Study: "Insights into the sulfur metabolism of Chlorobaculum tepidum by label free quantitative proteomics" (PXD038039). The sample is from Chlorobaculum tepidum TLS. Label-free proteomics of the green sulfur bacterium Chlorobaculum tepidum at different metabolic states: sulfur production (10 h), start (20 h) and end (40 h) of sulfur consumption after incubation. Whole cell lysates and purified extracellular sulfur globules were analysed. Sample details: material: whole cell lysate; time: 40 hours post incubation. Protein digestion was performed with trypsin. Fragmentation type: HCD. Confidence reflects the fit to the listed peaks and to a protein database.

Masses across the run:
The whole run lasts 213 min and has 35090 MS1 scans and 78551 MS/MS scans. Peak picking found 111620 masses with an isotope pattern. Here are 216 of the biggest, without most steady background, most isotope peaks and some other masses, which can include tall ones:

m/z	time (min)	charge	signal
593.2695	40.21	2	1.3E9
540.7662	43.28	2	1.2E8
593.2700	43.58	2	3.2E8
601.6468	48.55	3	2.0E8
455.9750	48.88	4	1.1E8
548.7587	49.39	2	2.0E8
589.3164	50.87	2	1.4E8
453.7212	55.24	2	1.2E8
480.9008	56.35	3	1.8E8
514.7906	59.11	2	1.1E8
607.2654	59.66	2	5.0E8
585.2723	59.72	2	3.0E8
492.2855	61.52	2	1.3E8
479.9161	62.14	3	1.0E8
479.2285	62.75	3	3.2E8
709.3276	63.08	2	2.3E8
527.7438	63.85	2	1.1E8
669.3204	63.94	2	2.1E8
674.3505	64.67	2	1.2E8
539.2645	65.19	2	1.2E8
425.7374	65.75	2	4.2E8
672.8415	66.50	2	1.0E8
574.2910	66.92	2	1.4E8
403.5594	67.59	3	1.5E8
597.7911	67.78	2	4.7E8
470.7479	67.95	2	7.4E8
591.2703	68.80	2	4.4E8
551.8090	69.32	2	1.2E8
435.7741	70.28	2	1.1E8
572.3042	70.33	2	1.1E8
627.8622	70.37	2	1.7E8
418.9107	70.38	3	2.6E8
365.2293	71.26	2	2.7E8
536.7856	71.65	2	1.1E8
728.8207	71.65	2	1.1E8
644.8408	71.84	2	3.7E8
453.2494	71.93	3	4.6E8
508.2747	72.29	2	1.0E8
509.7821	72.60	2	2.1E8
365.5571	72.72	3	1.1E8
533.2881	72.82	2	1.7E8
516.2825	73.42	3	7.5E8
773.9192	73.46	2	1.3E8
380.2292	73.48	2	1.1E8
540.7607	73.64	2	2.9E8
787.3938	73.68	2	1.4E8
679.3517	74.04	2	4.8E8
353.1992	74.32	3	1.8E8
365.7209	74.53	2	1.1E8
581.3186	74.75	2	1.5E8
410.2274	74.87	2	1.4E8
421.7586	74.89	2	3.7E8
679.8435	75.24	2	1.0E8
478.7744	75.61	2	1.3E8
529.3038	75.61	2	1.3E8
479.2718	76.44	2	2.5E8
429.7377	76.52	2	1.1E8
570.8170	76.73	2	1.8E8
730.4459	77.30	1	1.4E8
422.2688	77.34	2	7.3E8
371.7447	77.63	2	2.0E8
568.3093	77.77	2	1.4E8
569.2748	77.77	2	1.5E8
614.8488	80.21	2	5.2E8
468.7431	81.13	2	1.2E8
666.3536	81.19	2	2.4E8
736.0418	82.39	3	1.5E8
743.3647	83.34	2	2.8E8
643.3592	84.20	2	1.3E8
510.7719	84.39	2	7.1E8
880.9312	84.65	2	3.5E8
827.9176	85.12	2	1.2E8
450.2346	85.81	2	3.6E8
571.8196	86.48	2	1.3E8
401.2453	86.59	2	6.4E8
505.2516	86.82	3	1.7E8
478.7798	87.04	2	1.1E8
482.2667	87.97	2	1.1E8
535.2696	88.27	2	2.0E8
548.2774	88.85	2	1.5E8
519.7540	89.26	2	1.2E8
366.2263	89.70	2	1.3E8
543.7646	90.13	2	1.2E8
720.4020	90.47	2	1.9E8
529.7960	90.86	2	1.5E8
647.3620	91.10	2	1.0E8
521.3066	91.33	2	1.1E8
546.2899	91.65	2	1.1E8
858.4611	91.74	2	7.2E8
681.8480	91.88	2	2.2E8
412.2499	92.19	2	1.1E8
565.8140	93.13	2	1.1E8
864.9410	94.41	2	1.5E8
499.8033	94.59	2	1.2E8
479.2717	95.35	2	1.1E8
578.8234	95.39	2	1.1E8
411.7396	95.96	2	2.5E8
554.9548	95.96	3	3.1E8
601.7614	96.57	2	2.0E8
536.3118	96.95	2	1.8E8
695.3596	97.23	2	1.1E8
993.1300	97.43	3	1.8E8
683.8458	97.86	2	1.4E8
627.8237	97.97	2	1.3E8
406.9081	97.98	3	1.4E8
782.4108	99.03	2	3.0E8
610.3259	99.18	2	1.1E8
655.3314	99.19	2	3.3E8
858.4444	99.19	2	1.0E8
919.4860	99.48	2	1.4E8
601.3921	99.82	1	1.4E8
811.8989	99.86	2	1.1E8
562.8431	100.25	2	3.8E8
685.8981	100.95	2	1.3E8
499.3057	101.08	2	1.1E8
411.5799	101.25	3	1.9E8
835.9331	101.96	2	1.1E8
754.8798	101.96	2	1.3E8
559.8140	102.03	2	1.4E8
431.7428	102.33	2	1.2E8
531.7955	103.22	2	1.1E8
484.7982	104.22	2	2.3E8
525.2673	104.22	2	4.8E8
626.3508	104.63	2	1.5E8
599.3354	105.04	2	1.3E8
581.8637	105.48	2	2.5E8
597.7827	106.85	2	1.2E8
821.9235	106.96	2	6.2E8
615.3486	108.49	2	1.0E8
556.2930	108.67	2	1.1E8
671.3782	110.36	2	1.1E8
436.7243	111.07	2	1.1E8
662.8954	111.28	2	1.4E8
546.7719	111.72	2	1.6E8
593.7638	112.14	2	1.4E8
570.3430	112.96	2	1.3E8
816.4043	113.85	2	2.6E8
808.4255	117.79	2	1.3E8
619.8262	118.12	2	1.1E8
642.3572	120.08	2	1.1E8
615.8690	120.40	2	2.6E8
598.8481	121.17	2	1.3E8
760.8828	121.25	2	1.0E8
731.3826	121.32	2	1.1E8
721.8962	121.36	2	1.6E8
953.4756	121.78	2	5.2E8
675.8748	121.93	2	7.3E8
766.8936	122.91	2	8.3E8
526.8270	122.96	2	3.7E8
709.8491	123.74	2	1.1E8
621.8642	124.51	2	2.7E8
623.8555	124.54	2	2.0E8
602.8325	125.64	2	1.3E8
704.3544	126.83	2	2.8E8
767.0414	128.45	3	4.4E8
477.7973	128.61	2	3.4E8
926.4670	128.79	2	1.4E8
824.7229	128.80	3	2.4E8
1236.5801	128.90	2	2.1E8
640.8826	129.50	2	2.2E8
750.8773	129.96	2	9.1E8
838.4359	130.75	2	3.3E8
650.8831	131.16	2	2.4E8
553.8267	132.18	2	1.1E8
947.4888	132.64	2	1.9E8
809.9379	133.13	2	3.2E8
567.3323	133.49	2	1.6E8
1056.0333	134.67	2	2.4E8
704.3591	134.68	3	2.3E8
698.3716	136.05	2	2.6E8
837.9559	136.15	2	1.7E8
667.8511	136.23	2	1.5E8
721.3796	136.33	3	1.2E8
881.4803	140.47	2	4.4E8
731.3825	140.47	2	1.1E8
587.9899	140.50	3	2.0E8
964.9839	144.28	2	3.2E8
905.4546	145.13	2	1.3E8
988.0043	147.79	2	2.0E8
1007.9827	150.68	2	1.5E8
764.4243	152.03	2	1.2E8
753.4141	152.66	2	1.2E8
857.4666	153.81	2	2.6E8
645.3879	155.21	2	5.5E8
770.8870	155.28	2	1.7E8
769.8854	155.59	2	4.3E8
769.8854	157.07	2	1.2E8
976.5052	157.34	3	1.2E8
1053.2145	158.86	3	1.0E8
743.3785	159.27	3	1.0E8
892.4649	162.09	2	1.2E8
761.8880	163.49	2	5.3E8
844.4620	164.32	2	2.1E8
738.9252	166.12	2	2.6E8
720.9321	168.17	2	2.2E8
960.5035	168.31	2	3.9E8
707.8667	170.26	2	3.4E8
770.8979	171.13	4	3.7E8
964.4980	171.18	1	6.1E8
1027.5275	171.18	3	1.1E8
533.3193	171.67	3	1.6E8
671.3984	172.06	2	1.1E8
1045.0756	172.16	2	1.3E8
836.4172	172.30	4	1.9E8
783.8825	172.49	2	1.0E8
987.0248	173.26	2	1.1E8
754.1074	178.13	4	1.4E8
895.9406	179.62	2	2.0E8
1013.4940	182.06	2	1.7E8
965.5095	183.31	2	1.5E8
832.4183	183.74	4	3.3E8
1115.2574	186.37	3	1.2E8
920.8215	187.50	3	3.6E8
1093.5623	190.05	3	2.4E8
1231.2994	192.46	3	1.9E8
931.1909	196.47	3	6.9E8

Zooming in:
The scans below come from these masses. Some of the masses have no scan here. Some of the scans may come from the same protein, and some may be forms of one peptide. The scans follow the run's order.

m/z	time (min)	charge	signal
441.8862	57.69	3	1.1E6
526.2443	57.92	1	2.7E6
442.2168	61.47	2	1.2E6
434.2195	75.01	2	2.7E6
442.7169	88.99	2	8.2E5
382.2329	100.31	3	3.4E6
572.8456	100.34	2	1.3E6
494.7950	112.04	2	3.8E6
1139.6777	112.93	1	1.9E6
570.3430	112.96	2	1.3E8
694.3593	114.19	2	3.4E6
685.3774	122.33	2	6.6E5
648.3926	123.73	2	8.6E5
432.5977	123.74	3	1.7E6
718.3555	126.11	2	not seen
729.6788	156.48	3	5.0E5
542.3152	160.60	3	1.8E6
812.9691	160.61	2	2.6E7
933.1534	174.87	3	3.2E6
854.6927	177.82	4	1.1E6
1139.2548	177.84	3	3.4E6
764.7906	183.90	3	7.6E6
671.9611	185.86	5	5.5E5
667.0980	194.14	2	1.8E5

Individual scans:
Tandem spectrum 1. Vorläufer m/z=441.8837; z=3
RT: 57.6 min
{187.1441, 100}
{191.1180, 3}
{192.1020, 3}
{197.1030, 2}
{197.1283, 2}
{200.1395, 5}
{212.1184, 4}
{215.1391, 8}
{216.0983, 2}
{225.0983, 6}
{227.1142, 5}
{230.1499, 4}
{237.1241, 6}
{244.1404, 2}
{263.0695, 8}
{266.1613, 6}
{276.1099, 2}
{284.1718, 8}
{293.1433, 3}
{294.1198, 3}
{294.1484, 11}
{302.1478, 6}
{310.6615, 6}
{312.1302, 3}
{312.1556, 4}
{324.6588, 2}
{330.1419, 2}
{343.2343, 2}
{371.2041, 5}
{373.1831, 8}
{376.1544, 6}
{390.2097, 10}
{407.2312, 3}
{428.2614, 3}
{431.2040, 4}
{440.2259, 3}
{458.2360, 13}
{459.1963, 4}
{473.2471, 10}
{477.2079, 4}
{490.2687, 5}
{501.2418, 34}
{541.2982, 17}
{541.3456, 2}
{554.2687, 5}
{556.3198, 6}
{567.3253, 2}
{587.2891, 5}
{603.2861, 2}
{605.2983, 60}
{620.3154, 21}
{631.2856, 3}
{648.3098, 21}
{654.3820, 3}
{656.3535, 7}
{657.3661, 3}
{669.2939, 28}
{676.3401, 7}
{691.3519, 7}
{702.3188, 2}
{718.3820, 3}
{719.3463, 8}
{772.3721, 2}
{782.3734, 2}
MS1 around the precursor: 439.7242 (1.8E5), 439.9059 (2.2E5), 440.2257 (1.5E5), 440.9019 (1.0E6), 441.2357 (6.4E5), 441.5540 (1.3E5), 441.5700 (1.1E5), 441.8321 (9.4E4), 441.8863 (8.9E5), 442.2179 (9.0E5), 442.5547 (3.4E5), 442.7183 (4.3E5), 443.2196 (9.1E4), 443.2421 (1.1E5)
Peaks accounted for: 284.1718 (y2 +HK) | 371.2041 (y3 +S) | 458.2360 (y4 +S) | 605.2983 (y5 +F) | 676.3401 (y6 +A) | 244.1404 (b2 +SR) | 373.1831 (b3 +E) | 501.2418 (b4 +Q) | 648.3098 (b5 +F) | 324.6588 (b5 2+) | 719.3463 (b6 +A) | 266.1613 (y2-H2O) | 440.2259 (y4-H2O) | 587.2891 (y5-H2O) | 294.1484 (y5-H2O 2+) | 227.1142 (b2-NH3) | 631.2856 (b5-NH3) | 702.3188 (b6-NH3) | 473.2471 (a4) | 620.3154 (a5) | 691.3519 (a6) | 294.1198 (int(SSH-H2O)) | 312.1302 (int(SSH)) | 459.1963 (int(FSSH))
Possible peptides: {"SREQFAFSSHK": 0.90}
Probable co-eluting peptide: TIDM[+15.9949]LM[+15.9949]K/2 at m/z 442.22, with 215.1391 (b2) | 407.2312 (y3) | 554.2687 (y4) | 669.2939 (y5) | 782.3734 (y6)

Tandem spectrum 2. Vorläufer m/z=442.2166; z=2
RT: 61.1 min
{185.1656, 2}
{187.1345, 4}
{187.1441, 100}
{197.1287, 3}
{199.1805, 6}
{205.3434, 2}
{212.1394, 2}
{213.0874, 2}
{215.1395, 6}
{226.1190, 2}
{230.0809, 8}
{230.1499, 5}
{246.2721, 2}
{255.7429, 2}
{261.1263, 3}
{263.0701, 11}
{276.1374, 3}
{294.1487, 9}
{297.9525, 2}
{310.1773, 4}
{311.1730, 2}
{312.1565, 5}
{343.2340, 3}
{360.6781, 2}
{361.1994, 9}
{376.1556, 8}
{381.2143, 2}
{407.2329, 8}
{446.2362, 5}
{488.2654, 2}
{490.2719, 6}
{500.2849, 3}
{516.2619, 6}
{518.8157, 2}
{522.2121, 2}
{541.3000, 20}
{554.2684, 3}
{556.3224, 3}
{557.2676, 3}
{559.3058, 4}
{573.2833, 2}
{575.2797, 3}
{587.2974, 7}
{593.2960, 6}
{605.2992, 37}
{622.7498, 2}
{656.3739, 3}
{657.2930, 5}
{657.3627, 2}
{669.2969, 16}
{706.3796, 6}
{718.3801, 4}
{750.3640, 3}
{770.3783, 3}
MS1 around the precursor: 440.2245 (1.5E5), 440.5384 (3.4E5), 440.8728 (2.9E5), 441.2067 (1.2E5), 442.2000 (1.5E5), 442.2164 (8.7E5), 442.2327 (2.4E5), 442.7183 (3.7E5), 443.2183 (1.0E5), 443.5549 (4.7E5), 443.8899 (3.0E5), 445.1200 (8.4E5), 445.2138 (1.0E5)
Peaks accounted for: 294.1487 (y2 +M[+15.9949]K) | 407.2329 (y3 +L) | 554.2684 (y4 +M[+15.9949]) | 669.2969 (y5 +D) | 215.1395 (b2 +TI) | 230.1499 (y2-CH4SO) | 276.1374 (y2-H2O) | 343.2340 (y3-CH4SO) | 490.2719 (y4-CH4SO) | 605.2992 (y5-CH4SO) | 718.3801 (y6-CH4SO) | 197.1287 (b2-H2O) | 312.1565 (b3-H2O) | 187.1441 (a2) | 376.1556 (int(IDM[+15.9949]))
Possible peptides: {"TIDM[+15.9949]LM[+15.9949]K": 0.99}

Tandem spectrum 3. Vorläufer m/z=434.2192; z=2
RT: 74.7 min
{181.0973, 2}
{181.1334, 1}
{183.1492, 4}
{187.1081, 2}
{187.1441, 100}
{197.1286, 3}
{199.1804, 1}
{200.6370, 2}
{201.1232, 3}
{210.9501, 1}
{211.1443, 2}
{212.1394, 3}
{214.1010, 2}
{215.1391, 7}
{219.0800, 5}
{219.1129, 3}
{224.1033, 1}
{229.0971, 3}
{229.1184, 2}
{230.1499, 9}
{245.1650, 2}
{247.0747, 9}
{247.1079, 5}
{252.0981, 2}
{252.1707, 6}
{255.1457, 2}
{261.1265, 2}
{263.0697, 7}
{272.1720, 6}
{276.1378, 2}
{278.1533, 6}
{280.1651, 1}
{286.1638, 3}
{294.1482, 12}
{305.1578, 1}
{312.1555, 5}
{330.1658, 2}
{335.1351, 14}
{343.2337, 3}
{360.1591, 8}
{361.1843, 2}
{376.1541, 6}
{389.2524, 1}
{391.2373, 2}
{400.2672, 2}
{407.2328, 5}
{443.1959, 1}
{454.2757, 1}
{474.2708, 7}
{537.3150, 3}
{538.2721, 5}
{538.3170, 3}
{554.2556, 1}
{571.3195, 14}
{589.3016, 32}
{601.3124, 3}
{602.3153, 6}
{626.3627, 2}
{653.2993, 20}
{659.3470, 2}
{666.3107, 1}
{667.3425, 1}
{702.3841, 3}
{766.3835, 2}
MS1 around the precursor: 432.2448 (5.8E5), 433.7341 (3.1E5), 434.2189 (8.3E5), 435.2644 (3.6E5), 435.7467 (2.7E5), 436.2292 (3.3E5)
Against scan 2, the neutral mass is about 15.99 Da lighter. The peaks in common include scan 2's b2, y2 and y3. Moved by the same mass: scan 2's y4 to 538.2721, y5 to 653.2993.
Peaks accounted for: 294.1482 (y2 +M[+15.9949]K) | 407.2328 (y3 +L) | 538.2721 (y4 +M) | 653.2993 (y5 +D) | 766.3835 (y6 +I) | 215.1391 (b2 +TI) | 330.1658 (b3 +D) | 230.1499 (y2-CH4SO) | 276.1378 (y2-H2O) | 343.2337 (y3-CH4SO) | 474.2708 (y4-CH4SO) | 261.1265 (y4-NH3 2+) | 589.3016 (y5-CH4SO) | 702.3841 (y6-CH4SO) | 197.1286 (b2-H2O) | 312.1555 (b3-H2O) | 443.1959 (b4-H2O) | 187.1441 (a2) | 201.1232 (int(ID-CO)) | 219.0800 (int(DM-CO)) | 229.1184 (int(ID)) | 247.0747 (int(DM)) | 360.1591 (int(IDM))
Possible peptides: {"TIDMLM[+15.9949]K": 0.95, "TIDM[+15.9949]LMK": 0.05}
These differ only in where the modification sits.

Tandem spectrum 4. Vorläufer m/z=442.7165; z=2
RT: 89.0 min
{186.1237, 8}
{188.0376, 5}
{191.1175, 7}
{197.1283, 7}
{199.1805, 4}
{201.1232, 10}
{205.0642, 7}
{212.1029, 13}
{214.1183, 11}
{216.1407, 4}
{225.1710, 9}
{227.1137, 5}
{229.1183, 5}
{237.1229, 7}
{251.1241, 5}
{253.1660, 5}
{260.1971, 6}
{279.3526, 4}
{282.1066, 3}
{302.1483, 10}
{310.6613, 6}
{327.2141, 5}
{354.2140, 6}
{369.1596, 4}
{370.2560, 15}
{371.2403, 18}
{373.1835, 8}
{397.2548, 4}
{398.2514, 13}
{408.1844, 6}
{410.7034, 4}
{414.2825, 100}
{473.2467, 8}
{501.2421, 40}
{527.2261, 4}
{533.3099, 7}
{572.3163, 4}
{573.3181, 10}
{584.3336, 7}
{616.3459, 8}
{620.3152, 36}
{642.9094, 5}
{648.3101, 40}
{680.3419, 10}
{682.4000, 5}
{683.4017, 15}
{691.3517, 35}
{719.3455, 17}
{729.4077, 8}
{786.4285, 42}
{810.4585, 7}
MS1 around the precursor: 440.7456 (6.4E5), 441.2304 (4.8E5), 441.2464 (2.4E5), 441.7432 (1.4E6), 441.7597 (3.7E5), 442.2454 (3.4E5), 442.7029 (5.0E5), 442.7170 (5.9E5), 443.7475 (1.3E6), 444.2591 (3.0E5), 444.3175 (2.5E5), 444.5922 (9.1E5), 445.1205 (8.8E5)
Relative to scan 1, this peptide measures about 439.21 Da lighter. The peaks in common include that scan's b3, b4, b5 and b6. Moved by the same mass: that scan's y6 to 237.1229 (y2 here).
Peaks accounted for: 237.1229 (y2 +AF) | 373.1835 (b3 +SRE) | 501.2421 (b4 +Q) | 251.1241 (b4 2+) | 648.3101 (b5 +F) | 719.3455 (b6 +A) | 227.1137 (b2-NH3) | 473.2467 (a4) | 620.3152 (a5) | 691.3517 (a6)
Possible peptides: {"SREQFAF": 0.85, "something else": 0.15}

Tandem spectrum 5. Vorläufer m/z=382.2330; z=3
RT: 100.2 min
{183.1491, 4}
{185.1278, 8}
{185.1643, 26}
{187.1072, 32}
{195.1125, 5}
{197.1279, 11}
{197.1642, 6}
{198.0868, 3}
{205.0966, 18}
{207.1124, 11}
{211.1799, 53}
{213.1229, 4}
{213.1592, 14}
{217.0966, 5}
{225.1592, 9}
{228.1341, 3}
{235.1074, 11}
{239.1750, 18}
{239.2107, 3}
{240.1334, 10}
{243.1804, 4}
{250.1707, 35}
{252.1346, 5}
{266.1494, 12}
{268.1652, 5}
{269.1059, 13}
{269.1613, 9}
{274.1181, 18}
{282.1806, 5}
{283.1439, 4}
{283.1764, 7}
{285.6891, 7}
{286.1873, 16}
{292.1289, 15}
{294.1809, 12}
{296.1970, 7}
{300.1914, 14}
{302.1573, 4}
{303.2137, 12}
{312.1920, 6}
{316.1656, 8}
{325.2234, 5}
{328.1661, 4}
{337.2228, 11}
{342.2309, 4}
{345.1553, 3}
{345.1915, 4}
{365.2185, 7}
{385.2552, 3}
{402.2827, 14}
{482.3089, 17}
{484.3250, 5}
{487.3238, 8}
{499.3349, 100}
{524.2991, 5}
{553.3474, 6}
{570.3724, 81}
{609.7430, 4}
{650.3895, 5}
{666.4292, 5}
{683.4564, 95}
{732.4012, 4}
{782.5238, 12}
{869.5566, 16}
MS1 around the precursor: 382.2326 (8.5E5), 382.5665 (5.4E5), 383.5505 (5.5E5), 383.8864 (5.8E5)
Peaks accounted for: 303.2137 (y2 +KR) | 402.2827 (y3 +V) | 499.3349 (y4 +P) | 250.1707 (y4 2+) | 570.3724 (y5 +A) | 285.6891 (y5 2+) | 683.4564 (y6 +L) | 342.2309 (y6 2+) | 782.5238 (y7 +V) | 869.5566 (y8 +S) | 286.1873 (y2-NH3) | 385.2552 (y3-NH3) | 482.3089 (y4-NH3) | 553.3474 (y5-NH3) | 666.4292 (y6-NH3) | 345.1553 (b4-H2O) | 185.1278 (int(LA)) | 185.1643 (int(VL-CO)) | 187.1072 (int(SV)) | 197.1279 (int(PV)) | 205.0966 (int(GF)) | 207.1124 (int(FS-CO)) | 213.1592 (int(VL)) | 217.0966 (int(FS-H2O)) | 235.1074 (int(FS)) | 268.1652 (int(APV)) | 274.1181 (int(GFS-H2O)) | 282.1806 (int(LAP)) | 292.1289 (int(GFS)) | 300.1914 (int(SVL)) | 325.2234 (int(PVK))
Possible peptides: {"AGFSVLAPVKR": 0.99}

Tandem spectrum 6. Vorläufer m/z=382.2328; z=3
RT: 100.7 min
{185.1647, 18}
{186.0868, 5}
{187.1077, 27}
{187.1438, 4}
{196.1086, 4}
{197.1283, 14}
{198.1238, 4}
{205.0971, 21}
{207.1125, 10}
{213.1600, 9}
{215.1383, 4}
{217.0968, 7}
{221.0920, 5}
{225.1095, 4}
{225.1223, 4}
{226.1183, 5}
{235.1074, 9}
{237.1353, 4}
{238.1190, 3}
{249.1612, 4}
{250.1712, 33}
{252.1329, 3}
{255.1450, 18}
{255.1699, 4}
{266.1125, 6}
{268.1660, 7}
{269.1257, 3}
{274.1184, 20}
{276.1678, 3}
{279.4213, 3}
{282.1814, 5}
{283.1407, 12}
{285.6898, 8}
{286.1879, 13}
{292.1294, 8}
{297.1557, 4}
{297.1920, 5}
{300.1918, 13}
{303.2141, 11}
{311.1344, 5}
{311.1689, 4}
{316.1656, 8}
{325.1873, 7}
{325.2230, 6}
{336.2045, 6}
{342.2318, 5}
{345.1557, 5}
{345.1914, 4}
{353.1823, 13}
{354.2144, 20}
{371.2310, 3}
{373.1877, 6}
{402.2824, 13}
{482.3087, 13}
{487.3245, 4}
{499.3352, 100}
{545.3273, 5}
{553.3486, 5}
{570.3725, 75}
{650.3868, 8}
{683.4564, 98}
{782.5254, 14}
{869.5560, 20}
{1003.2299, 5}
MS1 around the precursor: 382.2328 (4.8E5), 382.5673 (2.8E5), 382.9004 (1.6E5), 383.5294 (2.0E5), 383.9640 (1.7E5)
Same precursor as scan 5. Recurring here: that scan's y4, y4 2+, y5, y5 2+, y6, y6 2+, y7 and y8.
Peaks accounted for: 303.2141 (y2 +KR) | 402.2824 (y3 +V) | 499.3352 (y4 +P) | 250.1712 (y4 2+) | 570.3725 (y5 +A) | 285.6898 (y5 2+) | 683.4564 (y6 +L) | 342.2318 (y6 2+) | 782.5254 (y7 +V) | 869.5560 (y8 +S) | 286.1879 (y2-NH3) | 482.3087 (y4-NH3) | 553.3486 (y5-NH3) | 345.1557 (b4-H2O) | 185.1647 (int(VL-CO)) | 187.1077 (int(SV)) | 197.1283 (int(PV)) | 205.0971 (int(GF)) | 207.1125 (int(FS-CO)) | 213.1600 (int(VL)) | 217.0968 (int(FS-H2O)) | 235.1074 (int(FS)) | 268.1660 (int(APV)) | 274.1184 (int(GFS-H2O)) | 282.1814 (int(LAP)) | 292.1294 (int(GFS)) | 300.1918 (int(SVL)) | 325.2230 (int(PVK)) | 371.2310 (int(SVLA))
Possible peptides: {"AGFSVLAPVKR": 0.99}

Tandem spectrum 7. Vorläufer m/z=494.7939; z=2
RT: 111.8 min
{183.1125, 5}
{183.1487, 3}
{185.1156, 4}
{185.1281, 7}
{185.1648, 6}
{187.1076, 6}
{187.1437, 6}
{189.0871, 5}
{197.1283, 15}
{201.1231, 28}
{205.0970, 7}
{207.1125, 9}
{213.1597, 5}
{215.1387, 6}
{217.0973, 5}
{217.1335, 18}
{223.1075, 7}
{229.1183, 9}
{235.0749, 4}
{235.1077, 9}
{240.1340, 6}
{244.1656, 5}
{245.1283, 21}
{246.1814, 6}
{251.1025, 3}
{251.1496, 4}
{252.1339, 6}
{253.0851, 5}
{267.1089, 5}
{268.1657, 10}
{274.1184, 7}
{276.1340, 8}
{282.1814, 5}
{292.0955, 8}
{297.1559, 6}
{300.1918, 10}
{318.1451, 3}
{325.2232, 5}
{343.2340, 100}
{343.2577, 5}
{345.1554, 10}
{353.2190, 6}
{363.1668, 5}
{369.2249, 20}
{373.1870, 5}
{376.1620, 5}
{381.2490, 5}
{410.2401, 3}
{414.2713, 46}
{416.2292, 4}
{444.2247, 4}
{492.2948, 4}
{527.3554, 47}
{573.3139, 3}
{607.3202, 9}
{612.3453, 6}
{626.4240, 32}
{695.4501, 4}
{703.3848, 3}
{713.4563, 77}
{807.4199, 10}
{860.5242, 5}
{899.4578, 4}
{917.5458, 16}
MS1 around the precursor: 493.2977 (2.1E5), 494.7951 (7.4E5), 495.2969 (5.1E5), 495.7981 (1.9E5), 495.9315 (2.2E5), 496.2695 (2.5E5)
Relative to scan 6, this peptide measures about 156.10 Da lighter. Moved by the same mass: scan 6's y3 to 246.1814 (y2 here), y4 to 343.2340 (y3 here), y5 to 414.2713 (y4 here), y6 to 527.3554 (y5 here), y7 to 626.4240 (y6 here).
Peaks accounted for: 246.1814 (y2 +VK) | 343.2340 (y3 +P) | 414.2713 (y4 +A) | 527.3554 (y5 +L) | 626.4240 (y6 +V) | 713.4563 (y7 +S) | 860.5242 (y8 +F) | 917.5458 (y9 +G) | 276.1340 (b3 +AGF) | 363.1668 (b4 +S) | 325.2232 (y3-H2O) | 695.4501 (y7-H2O) | 345.1554 (b4-H2O) | 444.2247 (b5-H2O) | 185.1281 (int(LA)) | 185.1648 (int(VL-CO)) | 187.1076 (int(SV)) | 197.1283 (int(PV)) | 205.0970 (int(GF)) | 207.1125 (int(FS-CO)) | 213.1597 (int(VL)) | 217.0973 (int(FS-H2O)) | 235.1077 (int(FS)) | 268.1657 (int(APV)) | 282.1814 (int(LAP)) | 300.1918 (int(SVL)) | 381.2490 (int(VLAP))
Possible peptides: {"AGFSVLAPVK": 0.99}

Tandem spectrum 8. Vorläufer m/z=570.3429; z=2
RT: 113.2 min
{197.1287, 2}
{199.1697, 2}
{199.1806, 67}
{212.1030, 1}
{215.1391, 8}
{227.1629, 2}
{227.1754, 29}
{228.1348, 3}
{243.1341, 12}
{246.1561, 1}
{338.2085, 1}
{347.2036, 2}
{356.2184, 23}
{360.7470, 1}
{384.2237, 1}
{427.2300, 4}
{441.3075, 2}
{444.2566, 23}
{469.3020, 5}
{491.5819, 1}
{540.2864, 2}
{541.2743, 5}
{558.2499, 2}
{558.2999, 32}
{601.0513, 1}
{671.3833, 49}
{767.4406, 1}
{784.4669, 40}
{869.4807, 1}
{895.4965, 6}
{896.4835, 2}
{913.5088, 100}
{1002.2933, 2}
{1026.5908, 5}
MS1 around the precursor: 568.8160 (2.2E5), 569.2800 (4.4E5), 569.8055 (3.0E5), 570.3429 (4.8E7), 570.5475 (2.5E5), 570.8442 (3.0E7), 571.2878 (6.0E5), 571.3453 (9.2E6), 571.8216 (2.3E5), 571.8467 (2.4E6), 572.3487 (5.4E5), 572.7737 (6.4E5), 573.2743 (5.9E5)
Peaks accounted for: 246.1561 (y2 +AR) | 347.2036 (y3 +T) | 444.2566 (y4 +P) | 558.2999 (y5 +N) | 671.3833 (y6 +I) | 784.4669 (y7 +I) | 913.5088 (y8 +E) | 1026.5908 (y9 +I) | 227.1754 (b2 +LI) | 356.2184 (b3 +E) | 469.3020 (b4 +I) | 427.2300 (y4-NH3) | 540.2864 (y5-H2O) | 541.2743 (y5-NH3) | 767.4406 (y7-NH3) | 384.2237 (y7-NH3 2+) | 895.4965 (y8-H2O) | 896.4835 (y8-NH3) | 338.2085 (b3-H2O) | 199.1806 (a2) | 441.3075 (a4) | 212.1030 (int(NP)) | 215.1391 (int(IE-CO)) | 228.1348 (int(IN)) | 243.1341 (int(IE))
Possible peptides: {"LIEIINPTAR": 0.99}

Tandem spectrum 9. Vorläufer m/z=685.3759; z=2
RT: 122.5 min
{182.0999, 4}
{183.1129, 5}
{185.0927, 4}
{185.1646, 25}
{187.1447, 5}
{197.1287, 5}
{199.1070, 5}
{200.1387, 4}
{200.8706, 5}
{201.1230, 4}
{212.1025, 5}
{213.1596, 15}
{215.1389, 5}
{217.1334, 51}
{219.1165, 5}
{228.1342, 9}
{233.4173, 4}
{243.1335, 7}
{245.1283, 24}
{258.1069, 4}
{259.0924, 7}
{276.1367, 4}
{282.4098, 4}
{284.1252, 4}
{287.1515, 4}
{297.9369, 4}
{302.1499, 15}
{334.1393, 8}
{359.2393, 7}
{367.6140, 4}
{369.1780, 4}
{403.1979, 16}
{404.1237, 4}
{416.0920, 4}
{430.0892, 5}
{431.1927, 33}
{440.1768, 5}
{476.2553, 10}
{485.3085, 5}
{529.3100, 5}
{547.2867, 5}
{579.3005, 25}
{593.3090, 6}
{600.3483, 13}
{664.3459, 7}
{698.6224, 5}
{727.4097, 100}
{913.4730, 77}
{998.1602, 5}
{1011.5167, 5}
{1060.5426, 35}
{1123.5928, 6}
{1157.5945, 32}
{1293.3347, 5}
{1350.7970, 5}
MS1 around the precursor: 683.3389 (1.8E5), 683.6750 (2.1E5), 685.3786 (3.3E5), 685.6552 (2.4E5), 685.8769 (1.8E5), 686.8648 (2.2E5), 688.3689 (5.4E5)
Peaks accounted for: 359.2393 (y3 +ALR) | 727.4097 (y7) | 913.4730 (y9 +GE) | 1060.5426 (y10 +F) | 1157.5945 (y11 +P) | 579.3005 (y11 2+) | 213.1596 (b2 +IV) | 1011.5167 (b10) | 185.1646 (a2) | 197.1287 (int(VP)) | 217.1334 (int(PF-CO)) | 245.1283 (int(PF)) | 284.1252 (int(GEP)) | 302.1499 (int(PFG)) | 334.1393 (int(FGE)) | 369.1780 (int(EPAA)) | 431.1927 (int(PFGE))
Possible peptides: {"IVPFGEPAAEALR": 0.90}

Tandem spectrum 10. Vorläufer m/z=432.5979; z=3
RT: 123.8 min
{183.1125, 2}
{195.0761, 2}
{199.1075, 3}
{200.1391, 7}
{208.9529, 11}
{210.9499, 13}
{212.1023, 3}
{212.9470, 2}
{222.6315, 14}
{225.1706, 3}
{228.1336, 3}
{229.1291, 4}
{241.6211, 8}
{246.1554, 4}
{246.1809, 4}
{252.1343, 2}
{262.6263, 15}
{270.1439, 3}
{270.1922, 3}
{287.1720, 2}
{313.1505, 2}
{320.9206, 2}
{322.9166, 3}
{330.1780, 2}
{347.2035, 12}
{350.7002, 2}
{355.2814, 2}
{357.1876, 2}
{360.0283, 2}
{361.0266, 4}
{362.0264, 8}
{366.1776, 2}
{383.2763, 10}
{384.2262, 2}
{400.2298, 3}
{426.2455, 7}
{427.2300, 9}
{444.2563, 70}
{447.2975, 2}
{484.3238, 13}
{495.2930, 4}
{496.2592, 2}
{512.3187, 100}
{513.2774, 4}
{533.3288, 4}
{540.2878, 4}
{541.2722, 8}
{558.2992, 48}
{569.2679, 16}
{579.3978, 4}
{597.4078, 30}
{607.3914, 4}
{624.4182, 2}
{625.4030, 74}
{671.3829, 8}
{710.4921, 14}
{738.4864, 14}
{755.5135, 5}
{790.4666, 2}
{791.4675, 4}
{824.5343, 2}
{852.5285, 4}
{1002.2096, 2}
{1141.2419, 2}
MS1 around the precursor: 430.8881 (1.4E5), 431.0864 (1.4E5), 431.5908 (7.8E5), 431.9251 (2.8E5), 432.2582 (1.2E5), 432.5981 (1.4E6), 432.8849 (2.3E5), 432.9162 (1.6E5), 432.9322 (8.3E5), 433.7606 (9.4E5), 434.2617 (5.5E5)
Against scan 8, the neutral mass is about 156.10 Da heavier. The peaks in common include scan 8's y2, y3, y4, y5 and y6. Moved by the same mass: that scan's b2 to 383.2763 (b3 here), b3 to 512.3187 (b4 here), b4 to 625.4030 (b5 here).
Peaks accounted for: 246.1554 (y2 +AR) | 347.2035 (y3 +T) | 444.2563 (y4 +P) | 222.6315 (y4 2+) | 558.2992 (y5 +N) | 671.3829 (y6 +I) | 270.1922 (b2 +RL) | 383.2763 (b3 +I) | 512.3187 (b4 +E) | 625.4030 (b5 +I) | 738.4864 (b6 +I) | 852.5285 (b7 +N) | 229.1291 (y2-NH3) | 330.1780 (y3-NH3) | 426.2455 (y4-H2O) | 427.2300 (y4-NH3) | 540.2878 (y5-H2O) | 541.2722 (y5-NH3) | 384.2262 (y7-NH3 2+) | 495.2930 (b4-NH3) | 607.3914 (b5-H2O) | 355.2814 (a3) | 484.3238 (a4) | 597.4078 (a5) | 710.4921 (a6) | 824.5343 (a7) | 199.1075 (int(PT)) | 200.1391 (int(IN-CO)) | 212.1023 (int(NP)) | 228.1336 (int(IN)) | 252.1343 (int(PTA-H2O)) | 270.1439 (int(PTA)) | 313.1505 (int(NPT))
Possible peptides: {"RLIEIINPTAR": 0.99}

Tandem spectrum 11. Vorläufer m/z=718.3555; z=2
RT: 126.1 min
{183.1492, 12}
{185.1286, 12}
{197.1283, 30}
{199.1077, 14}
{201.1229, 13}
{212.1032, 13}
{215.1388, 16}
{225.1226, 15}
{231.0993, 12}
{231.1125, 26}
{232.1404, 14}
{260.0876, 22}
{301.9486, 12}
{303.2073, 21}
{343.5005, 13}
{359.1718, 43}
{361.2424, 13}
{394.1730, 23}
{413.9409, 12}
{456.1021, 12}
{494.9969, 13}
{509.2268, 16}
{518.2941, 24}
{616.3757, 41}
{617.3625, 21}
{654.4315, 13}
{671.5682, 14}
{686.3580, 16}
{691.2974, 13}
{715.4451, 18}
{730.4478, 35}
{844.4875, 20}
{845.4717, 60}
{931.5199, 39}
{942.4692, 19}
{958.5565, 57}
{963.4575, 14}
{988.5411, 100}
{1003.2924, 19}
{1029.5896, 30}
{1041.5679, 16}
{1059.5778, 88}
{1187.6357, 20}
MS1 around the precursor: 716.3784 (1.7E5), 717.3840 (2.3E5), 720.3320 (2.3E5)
Peaks accounted for: 518.2941 (y4) | 617.3625 (y5 +V) | 730.4478 (y6 +L) | 845.4717 (y7 +D) | 958.5565 (y8 +L) | 1029.5896 (y9 +A) | 260.0876 (b3 +SGD) | 686.3580 (precursor-CH4SO 2+)
Possible peptides: {"SGDM[+15.9949]ALDLVLTER": 0.99}

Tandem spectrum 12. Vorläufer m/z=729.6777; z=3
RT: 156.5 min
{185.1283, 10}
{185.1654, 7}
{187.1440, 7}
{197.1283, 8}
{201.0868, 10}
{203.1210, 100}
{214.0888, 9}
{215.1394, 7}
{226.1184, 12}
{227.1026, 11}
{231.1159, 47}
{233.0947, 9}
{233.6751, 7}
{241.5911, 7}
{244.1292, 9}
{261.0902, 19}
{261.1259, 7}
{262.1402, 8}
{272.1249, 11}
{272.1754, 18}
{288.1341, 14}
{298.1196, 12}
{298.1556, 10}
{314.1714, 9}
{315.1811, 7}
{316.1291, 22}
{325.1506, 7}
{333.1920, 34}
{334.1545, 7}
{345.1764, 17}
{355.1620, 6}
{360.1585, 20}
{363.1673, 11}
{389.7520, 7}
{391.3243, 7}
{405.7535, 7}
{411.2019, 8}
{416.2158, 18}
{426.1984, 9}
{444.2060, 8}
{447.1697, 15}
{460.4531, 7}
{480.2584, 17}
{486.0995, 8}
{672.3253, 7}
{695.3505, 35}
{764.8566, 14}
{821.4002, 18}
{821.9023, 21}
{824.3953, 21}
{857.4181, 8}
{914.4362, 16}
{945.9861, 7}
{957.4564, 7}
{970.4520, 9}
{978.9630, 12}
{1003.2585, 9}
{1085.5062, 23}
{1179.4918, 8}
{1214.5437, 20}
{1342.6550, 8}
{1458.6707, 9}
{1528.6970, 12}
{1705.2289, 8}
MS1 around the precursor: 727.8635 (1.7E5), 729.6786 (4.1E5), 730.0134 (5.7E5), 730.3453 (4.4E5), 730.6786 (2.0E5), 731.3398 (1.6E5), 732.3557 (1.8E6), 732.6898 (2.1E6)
Peaks accounted for: 333.1920 (y2 +WK) | 480.2584 (y3 +F) | 695.3505 (y5 +SQ) | 824.3953 (y6 +E) | 1085.5062 (y8 +NF) | 1214.5437 (y9 +E) | 1342.6550 (y10 +K) | 1528.6970 (y12 +AD) | 764.8566 (y12 2+) | 821.4002 (y13 2+ +L) | 914.4362 (y14 2+ +W) | 978.9630 (y15 2+ +E) | 231.1159 (b2 +VM) | 360.1585 (b3 +E) | 315.1811 (y2-H2O) | 970.4520 (y15-NH3 2+) | 203.1210 (a2) | 185.1283 (int(LA)) | 233.0947 (int(ME-CO)) | 244.1292 (int(DK)) | 261.0902 (int(ME)) | 288.1341 (int(EW-CO)) | 298.1196 (int(EW-H2O)) | 316.1291 (int(EW)) | 334.1545 (int(FW)) | 363.1673 (int(SQF)) | 444.2060 (int(ADKE)) | 447.1697 (int(MEW)) | 821.9023 (y13 2+ iso1)
Possible peptides: {"VMEWLADKENFESQFWK": 0.99}

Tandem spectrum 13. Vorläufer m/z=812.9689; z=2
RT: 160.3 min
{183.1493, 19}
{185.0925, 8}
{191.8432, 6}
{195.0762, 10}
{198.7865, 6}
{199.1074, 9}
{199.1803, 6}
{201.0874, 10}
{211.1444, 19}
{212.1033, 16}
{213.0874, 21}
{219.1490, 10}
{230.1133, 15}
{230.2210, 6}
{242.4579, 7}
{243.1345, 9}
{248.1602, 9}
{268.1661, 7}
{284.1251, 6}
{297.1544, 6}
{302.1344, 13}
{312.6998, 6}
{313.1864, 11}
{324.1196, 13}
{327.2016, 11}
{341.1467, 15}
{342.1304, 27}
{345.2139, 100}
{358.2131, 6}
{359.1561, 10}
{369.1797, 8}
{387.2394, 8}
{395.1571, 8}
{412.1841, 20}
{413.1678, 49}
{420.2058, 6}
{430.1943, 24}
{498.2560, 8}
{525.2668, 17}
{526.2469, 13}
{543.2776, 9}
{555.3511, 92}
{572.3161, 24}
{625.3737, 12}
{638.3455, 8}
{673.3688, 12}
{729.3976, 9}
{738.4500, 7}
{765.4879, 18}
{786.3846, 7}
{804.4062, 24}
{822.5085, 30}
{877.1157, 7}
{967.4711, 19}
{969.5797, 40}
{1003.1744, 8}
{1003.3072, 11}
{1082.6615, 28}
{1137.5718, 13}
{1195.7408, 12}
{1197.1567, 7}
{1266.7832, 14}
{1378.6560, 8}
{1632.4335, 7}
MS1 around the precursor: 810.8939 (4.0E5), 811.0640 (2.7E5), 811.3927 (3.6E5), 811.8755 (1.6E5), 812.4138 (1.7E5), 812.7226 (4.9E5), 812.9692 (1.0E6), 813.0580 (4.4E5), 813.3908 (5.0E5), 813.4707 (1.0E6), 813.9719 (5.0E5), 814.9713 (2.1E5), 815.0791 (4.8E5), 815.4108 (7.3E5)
Peaks accounted for: 248.1602 (y2 +TK) | 345.2139 (y3 +P) | 555.3511 (y5 +PL) | 765.4879 (y7 +PI) | 822.5085 (y8 +G) | 969.5797 (y9 +F) | 1082.6615 (y10 +I) | 1195.7408 (y11 +I) | 1266.7832 (y12 +A) | 230.1133 (b2 +QT) | 359.1561 (b3 +E) | 430.1943 (b4 +A) | 543.2776 (b5 +I) | 327.2016 (y3-H2O) | 212.1033 (b2-H2O) | 213.0874 (b2-NH3) | 341.1467 (b3-H2O) | 342.1304 (b3-NH3) | 412.1841 (b4-H2O) | 413.1678 (b4-NH3) | 525.2668 (b5-H2O) | 526.2469 (b5-NH3) | 638.3455 (b6-H2O) | 183.1493 (int(PI-CO)) | 199.1074 (int(PT)) | 201.0874 (int(EA)) | 211.1444 (int(PI)) | 268.1661 (int(GPI)) | 284.1251 (int(TEA-H2O)) | 302.1344 (int(TEA))
Possible peptides: {"QTEAIIFGPIPLPTK": 0.99}

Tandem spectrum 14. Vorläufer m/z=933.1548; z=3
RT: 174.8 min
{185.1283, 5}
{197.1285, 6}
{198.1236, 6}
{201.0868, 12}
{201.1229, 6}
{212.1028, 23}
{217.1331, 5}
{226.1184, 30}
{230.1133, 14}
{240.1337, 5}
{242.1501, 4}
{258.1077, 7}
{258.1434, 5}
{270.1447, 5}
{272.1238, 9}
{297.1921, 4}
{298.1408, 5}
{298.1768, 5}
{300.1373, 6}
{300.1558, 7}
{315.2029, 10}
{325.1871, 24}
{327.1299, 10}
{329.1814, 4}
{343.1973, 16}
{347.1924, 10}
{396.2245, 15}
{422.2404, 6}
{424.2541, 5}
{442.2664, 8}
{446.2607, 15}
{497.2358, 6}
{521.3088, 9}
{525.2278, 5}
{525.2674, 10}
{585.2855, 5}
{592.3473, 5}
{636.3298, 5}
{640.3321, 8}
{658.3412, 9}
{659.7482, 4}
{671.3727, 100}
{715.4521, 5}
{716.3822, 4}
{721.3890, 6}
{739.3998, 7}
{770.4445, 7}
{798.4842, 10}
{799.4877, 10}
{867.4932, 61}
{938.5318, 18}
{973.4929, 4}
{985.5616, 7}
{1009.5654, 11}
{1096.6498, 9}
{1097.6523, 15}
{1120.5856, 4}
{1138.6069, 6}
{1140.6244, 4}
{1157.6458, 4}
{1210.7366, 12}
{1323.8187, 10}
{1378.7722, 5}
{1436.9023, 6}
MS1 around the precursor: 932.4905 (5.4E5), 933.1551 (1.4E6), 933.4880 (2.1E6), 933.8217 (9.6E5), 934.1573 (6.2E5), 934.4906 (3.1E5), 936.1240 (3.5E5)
Peaks accounted for: 347.1924 (y3 +AEK) | 446.2607 (y4 +V) | 671.3727 (y6 +PQ) | 770.4445 (y7 +V) | 867.4932 (y8 +P) | 938.5318 (y9 +A) | 1009.5654 (y10 +A) | 1138.6069 (y11 +E) | 230.1133 (b3 +GTA) | 343.1973 (b4 +L) | 442.2664 (b5 +V) | 658.3412 (b7 +DT) | 1157.6458 (b12) | 258.1434 (y2-H2O) | 329.1814 (y3-H2O) | 212.1028 (b3-H2O) | 325.1871 (b4-H2O) | 424.2541 (b5-H2O) | 640.3321 (b7-H2O) | 739.3998 (b8-H2O) | 315.2029 (a4) | 185.1283 (int(AL)) | 197.1285 (int(PV)) | 198.1236 (int(PQ-CO)) | 201.0868 (int(AE)) | 201.1229 (int(TV)) | 226.1184 (int(PQ)) | 240.1337 (int(AAP)) | 242.1501 (int(LQ)) | 258.1077 (int(QE)) | 272.1238 (int(AEA)) | 300.1558 (int(VAE)) | 396.2245 (int(PQVA)) | 422.2404 (int(PVPQ)) | 521.3088 (int(PVPQV)) | 525.2674 (int(PQVAE)) | 592.3473 (int(PVPQVA))
Possible peptides: {"GTALVDTVSSLLQESSAEAAPVPQVAEK": 0.90}

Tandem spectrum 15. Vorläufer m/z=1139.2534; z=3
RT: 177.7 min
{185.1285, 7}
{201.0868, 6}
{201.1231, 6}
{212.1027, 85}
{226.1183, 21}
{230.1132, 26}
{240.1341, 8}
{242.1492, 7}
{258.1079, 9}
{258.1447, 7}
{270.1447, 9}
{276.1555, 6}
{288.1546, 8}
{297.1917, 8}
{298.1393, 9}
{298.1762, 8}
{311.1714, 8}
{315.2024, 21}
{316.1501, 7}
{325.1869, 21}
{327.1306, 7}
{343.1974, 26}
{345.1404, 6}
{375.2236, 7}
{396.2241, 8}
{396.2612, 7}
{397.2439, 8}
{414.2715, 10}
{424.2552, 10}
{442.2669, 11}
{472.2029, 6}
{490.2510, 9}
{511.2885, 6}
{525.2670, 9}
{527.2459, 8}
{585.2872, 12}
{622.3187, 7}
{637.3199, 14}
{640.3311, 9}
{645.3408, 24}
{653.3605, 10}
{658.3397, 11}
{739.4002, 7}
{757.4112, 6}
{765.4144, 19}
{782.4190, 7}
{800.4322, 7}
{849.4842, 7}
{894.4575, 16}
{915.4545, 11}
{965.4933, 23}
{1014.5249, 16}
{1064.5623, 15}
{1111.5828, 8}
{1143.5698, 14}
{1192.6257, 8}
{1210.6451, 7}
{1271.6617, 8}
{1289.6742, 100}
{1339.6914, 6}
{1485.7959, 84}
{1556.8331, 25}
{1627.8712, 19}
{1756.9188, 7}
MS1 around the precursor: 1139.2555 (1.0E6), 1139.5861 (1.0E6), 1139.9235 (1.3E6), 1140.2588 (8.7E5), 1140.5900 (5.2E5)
Against scan 14, the neutral mass is about 618.30 Da heavier. The peaks in common include scan 14's b3, b4, b5 and b7. Moved by the same mass: scan 14's y3 to 965.4933 (y8 here), y4 to 1064.5623 (y9 here), y6 to 1289.6742 (y11 here), y8 to 1485.7959 (y13 here), y9 to 1556.8331 (y14 here).
Peaks accounted for: 276.1555 (y2 +EK) | 375.2236 (y3 +V) | 490.2510 (y4 +D) | 637.3199 (y5 +F) | 765.4144 (y6 +K) | 894.4575 (y7 +E) | 965.4933 (y8 +A) | 1064.5623 (y9 +V) | 1192.6257 (y10 +Q) | 1289.6742 (y11 +P) | 645.3408 (y11 2+) | 1485.7959 (y13 +PV) | 1556.8331 (y14 +A) | 1627.8712 (y15 +A) | 1756.9188 (y16 +E) | 230.1132 (b3 +GTA) | 343.1974 (b4 +L) | 442.2669 (b5 +V) | 658.3397 (b7 +DT) | 757.4112 (b8 +V) | 258.1447 (y2-H2O) | 1271.6617 (y11-H2O) | 212.1027 (b3-H2O) | 325.1869 (b4-H2O) | 424.2552 (b5-H2O) | 640.3311 (b7-H2O) | 739.4002 (b8-H2O) | 315.2024 (a4) | 414.2715 (a5) | 185.1285 (int(AL)) | 201.0868 (int(AE)) | 201.1231 (int(TV)) | 226.1183 (int(PQ)) | 240.1341 (int(AAP)) | 242.1492 (int(LQ)) | 258.1079 (int(QE)) | 270.1447 (int(TVS-H2O)) | 288.1546 (int(TVS)) | 298.1393 (int(VDT-H2O)) | 316.1501 (int(VDT)) | 327.1306 (int(QES-H2O)) | 345.1404 (int(QES)) | 396.2241 (int(PQVA)) | 525.2670 (int(PQVAE)) | 653.3605 (int(PQVAEK))
Possible peptides: {"GTALVDTVSSLLQESSAEAAPVPQVAEKFDVEK": 0.99}

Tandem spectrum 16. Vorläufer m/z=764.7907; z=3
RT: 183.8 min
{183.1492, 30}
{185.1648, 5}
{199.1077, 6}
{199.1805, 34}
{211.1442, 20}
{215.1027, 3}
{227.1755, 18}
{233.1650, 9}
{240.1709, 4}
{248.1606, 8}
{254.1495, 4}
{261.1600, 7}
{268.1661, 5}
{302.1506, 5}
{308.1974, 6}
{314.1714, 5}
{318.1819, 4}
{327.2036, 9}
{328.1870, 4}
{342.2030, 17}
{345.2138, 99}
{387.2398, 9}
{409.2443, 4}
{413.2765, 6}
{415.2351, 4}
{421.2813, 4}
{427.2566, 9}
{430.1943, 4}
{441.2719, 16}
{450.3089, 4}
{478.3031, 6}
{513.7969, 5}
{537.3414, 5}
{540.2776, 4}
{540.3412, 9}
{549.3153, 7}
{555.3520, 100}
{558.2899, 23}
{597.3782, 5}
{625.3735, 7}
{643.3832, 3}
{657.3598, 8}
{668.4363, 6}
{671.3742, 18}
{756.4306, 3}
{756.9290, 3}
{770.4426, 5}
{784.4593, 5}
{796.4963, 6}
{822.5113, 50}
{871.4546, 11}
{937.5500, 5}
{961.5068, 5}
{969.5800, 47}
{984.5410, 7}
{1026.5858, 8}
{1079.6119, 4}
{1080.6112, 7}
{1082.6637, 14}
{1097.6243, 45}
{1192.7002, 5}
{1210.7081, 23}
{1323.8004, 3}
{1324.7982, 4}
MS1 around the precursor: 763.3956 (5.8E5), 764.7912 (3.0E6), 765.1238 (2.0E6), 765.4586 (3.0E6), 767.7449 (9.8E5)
Relative to scan 13, this peptide measures about 667.43 Da heavier. Shared peaks include scan 13's y2, y3, y5, y8, y9 and y10. Moved by the same mass: that scan's b3 to 1026.5858 (b9 here), b4 to 1097.6243 (b10 here), b5 to 1210.7081 (b11 here).
Peaks accounted for: 248.1606 (y2 +TK) | 345.2138 (y3 +P) | 555.3520 (y5 +PL) | 822.5113 (y8 +GPI) | 969.5800 (y9 +F) | 1082.6637 (y10 +I) | 227.1755 (b2 +II) | 342.2030 (b3 +D) | 441.2719 (b4 +V) | 540.3412 (b5 +V) | 668.4363 (b6 +K) | 796.4963 (b7 +Q) | 1026.5858 (b9 +TE) | 513.7969 (b9 2+) | 1097.6243 (b10 +A) | 549.3153 (b10 2+) | 1210.7081 (b11 +I) | 1323.8004 (b12 +I) | 327.2036 (y3-H2O) | 328.1870 (y3-NH3) | 537.3414 (y5-H2O) | 1079.6119 (b10-H2O) | 1192.7002 (b11-H2O) | 199.1805 (a2) | 413.2765 (a4) | 183.1492 (int(PI-CO)) | 199.1077 (int(PT)) | 211.1442 (int(PI)) | 215.1027 (int(DV)) | 233.1650 (int(IF-CO)) | 261.1600 (int(IF)) | 268.1661 (int(GPI)) | 302.1506 (int(FGP)) | 308.1974 (int(PIP)) | 314.1714 (int(DVV)) | 318.1819 (int(IFG)) | 409.2443 (int(PLPT)) | 415.2351 (int(IFGP)) | 421.2813 (int(PIPL)) | 427.2566 (int(IDVV)) | 430.1943 (int(QTEA)) | 1324.7982 (b12 iso1)
Possible peptides: {"IIDVVKQTEAIIFGPIPLPTK": 0.99}

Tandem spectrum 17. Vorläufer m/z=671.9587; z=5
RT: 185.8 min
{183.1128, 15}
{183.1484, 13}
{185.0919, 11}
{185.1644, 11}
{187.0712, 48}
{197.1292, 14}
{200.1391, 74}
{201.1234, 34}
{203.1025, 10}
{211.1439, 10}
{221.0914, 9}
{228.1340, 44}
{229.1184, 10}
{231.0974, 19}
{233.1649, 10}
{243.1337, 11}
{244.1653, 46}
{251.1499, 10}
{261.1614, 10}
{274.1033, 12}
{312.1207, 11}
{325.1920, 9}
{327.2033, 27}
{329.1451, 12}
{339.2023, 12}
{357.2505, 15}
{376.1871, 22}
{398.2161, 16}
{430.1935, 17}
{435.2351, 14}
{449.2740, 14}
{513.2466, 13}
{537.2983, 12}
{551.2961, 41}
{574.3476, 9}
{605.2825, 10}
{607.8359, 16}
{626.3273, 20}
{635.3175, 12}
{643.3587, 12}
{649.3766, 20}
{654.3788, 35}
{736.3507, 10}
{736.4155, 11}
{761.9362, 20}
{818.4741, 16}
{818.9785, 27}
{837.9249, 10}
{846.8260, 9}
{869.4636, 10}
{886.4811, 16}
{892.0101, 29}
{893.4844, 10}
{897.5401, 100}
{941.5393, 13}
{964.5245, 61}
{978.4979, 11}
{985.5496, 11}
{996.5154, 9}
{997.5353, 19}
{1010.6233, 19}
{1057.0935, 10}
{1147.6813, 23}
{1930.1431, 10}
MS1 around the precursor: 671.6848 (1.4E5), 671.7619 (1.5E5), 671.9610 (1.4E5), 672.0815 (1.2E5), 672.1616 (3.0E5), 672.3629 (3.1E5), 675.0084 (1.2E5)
Peaks accounted for: -
Possible peptides: unidentified

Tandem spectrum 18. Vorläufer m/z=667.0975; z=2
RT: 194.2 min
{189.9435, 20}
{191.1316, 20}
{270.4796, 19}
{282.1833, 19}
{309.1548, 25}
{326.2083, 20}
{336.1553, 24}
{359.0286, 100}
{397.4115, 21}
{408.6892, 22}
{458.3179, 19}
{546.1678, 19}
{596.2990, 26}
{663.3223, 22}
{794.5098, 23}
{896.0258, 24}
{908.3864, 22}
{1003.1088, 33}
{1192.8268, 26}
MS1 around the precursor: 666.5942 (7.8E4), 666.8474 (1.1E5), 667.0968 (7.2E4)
Peaks accounted for: -
Possible peptides: no confident match

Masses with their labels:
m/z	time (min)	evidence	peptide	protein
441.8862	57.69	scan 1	SREQFAFSSHK	rpsJ
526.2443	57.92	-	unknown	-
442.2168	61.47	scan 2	TIDM[+15.9949]LM[+15.9949]K	rpsJ
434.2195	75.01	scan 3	TIDMLM[+15.9949]K (site uncertain)	rpsJ
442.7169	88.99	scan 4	SREQFAF	rpsJ
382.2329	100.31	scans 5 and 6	AGFSVLAPVKR	hydB-2
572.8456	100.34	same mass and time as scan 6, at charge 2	AGFSVLAPVKR	hydB-2
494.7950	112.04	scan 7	AGFSVLAPVK	hydB-2
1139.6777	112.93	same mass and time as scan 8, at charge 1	LIEIINPTAR	rpsJ
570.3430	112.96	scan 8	LIEIINPTAR	rpsJ
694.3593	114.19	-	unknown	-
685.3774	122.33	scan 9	IVPFGEPAAEALR	xerC
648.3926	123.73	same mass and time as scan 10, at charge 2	RLIEIINPTAR	rpsJ
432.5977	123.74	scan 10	RLIEIINPTAR	rpsJ
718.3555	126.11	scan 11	SGDM[+15.9949]ALDLVLTER	hydB-2
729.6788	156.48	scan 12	VMEWLADKENFESQFWK	hydB-2
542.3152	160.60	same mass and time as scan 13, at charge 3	QTEAIIFGPIPLPTK	rpsJ
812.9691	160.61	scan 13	QTEAIIFGPIPLPTK	rpsJ
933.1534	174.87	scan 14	GTALVDTVSSLLQESSAEAAPVPQVAEK	hydB-2
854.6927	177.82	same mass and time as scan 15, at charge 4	GTALVDTVSSLLQESSAEAAPVPQVAEKFDVEK	hydB-2
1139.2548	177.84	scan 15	GTALVDTVSSLLQESSAEAAPVPQVAEKFDVEK	hydB-2
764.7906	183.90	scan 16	IIDVVKQTEAIIFGPIPLPTK	rpsJ
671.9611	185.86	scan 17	unknown	-
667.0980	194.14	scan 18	unknown	-

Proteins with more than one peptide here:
- Scans 1, 2, 3, 4, 8, 10, 13 and 16: 7 peptides of Small ribosomal subunit protein uS10 (rpsJ, Q8KAH1). These scans cover residues 26-46 and 62-90 of its 103 residues.
- Scans 5, 6, 7, 11, 12, 14 and 15: 6 peptides of Hydrogenase/sulfur reductase, beta subunit (hydB-2, Q8KD08). These scans cover residues 20-30, 42-54 and 176-225 of its 337 residues.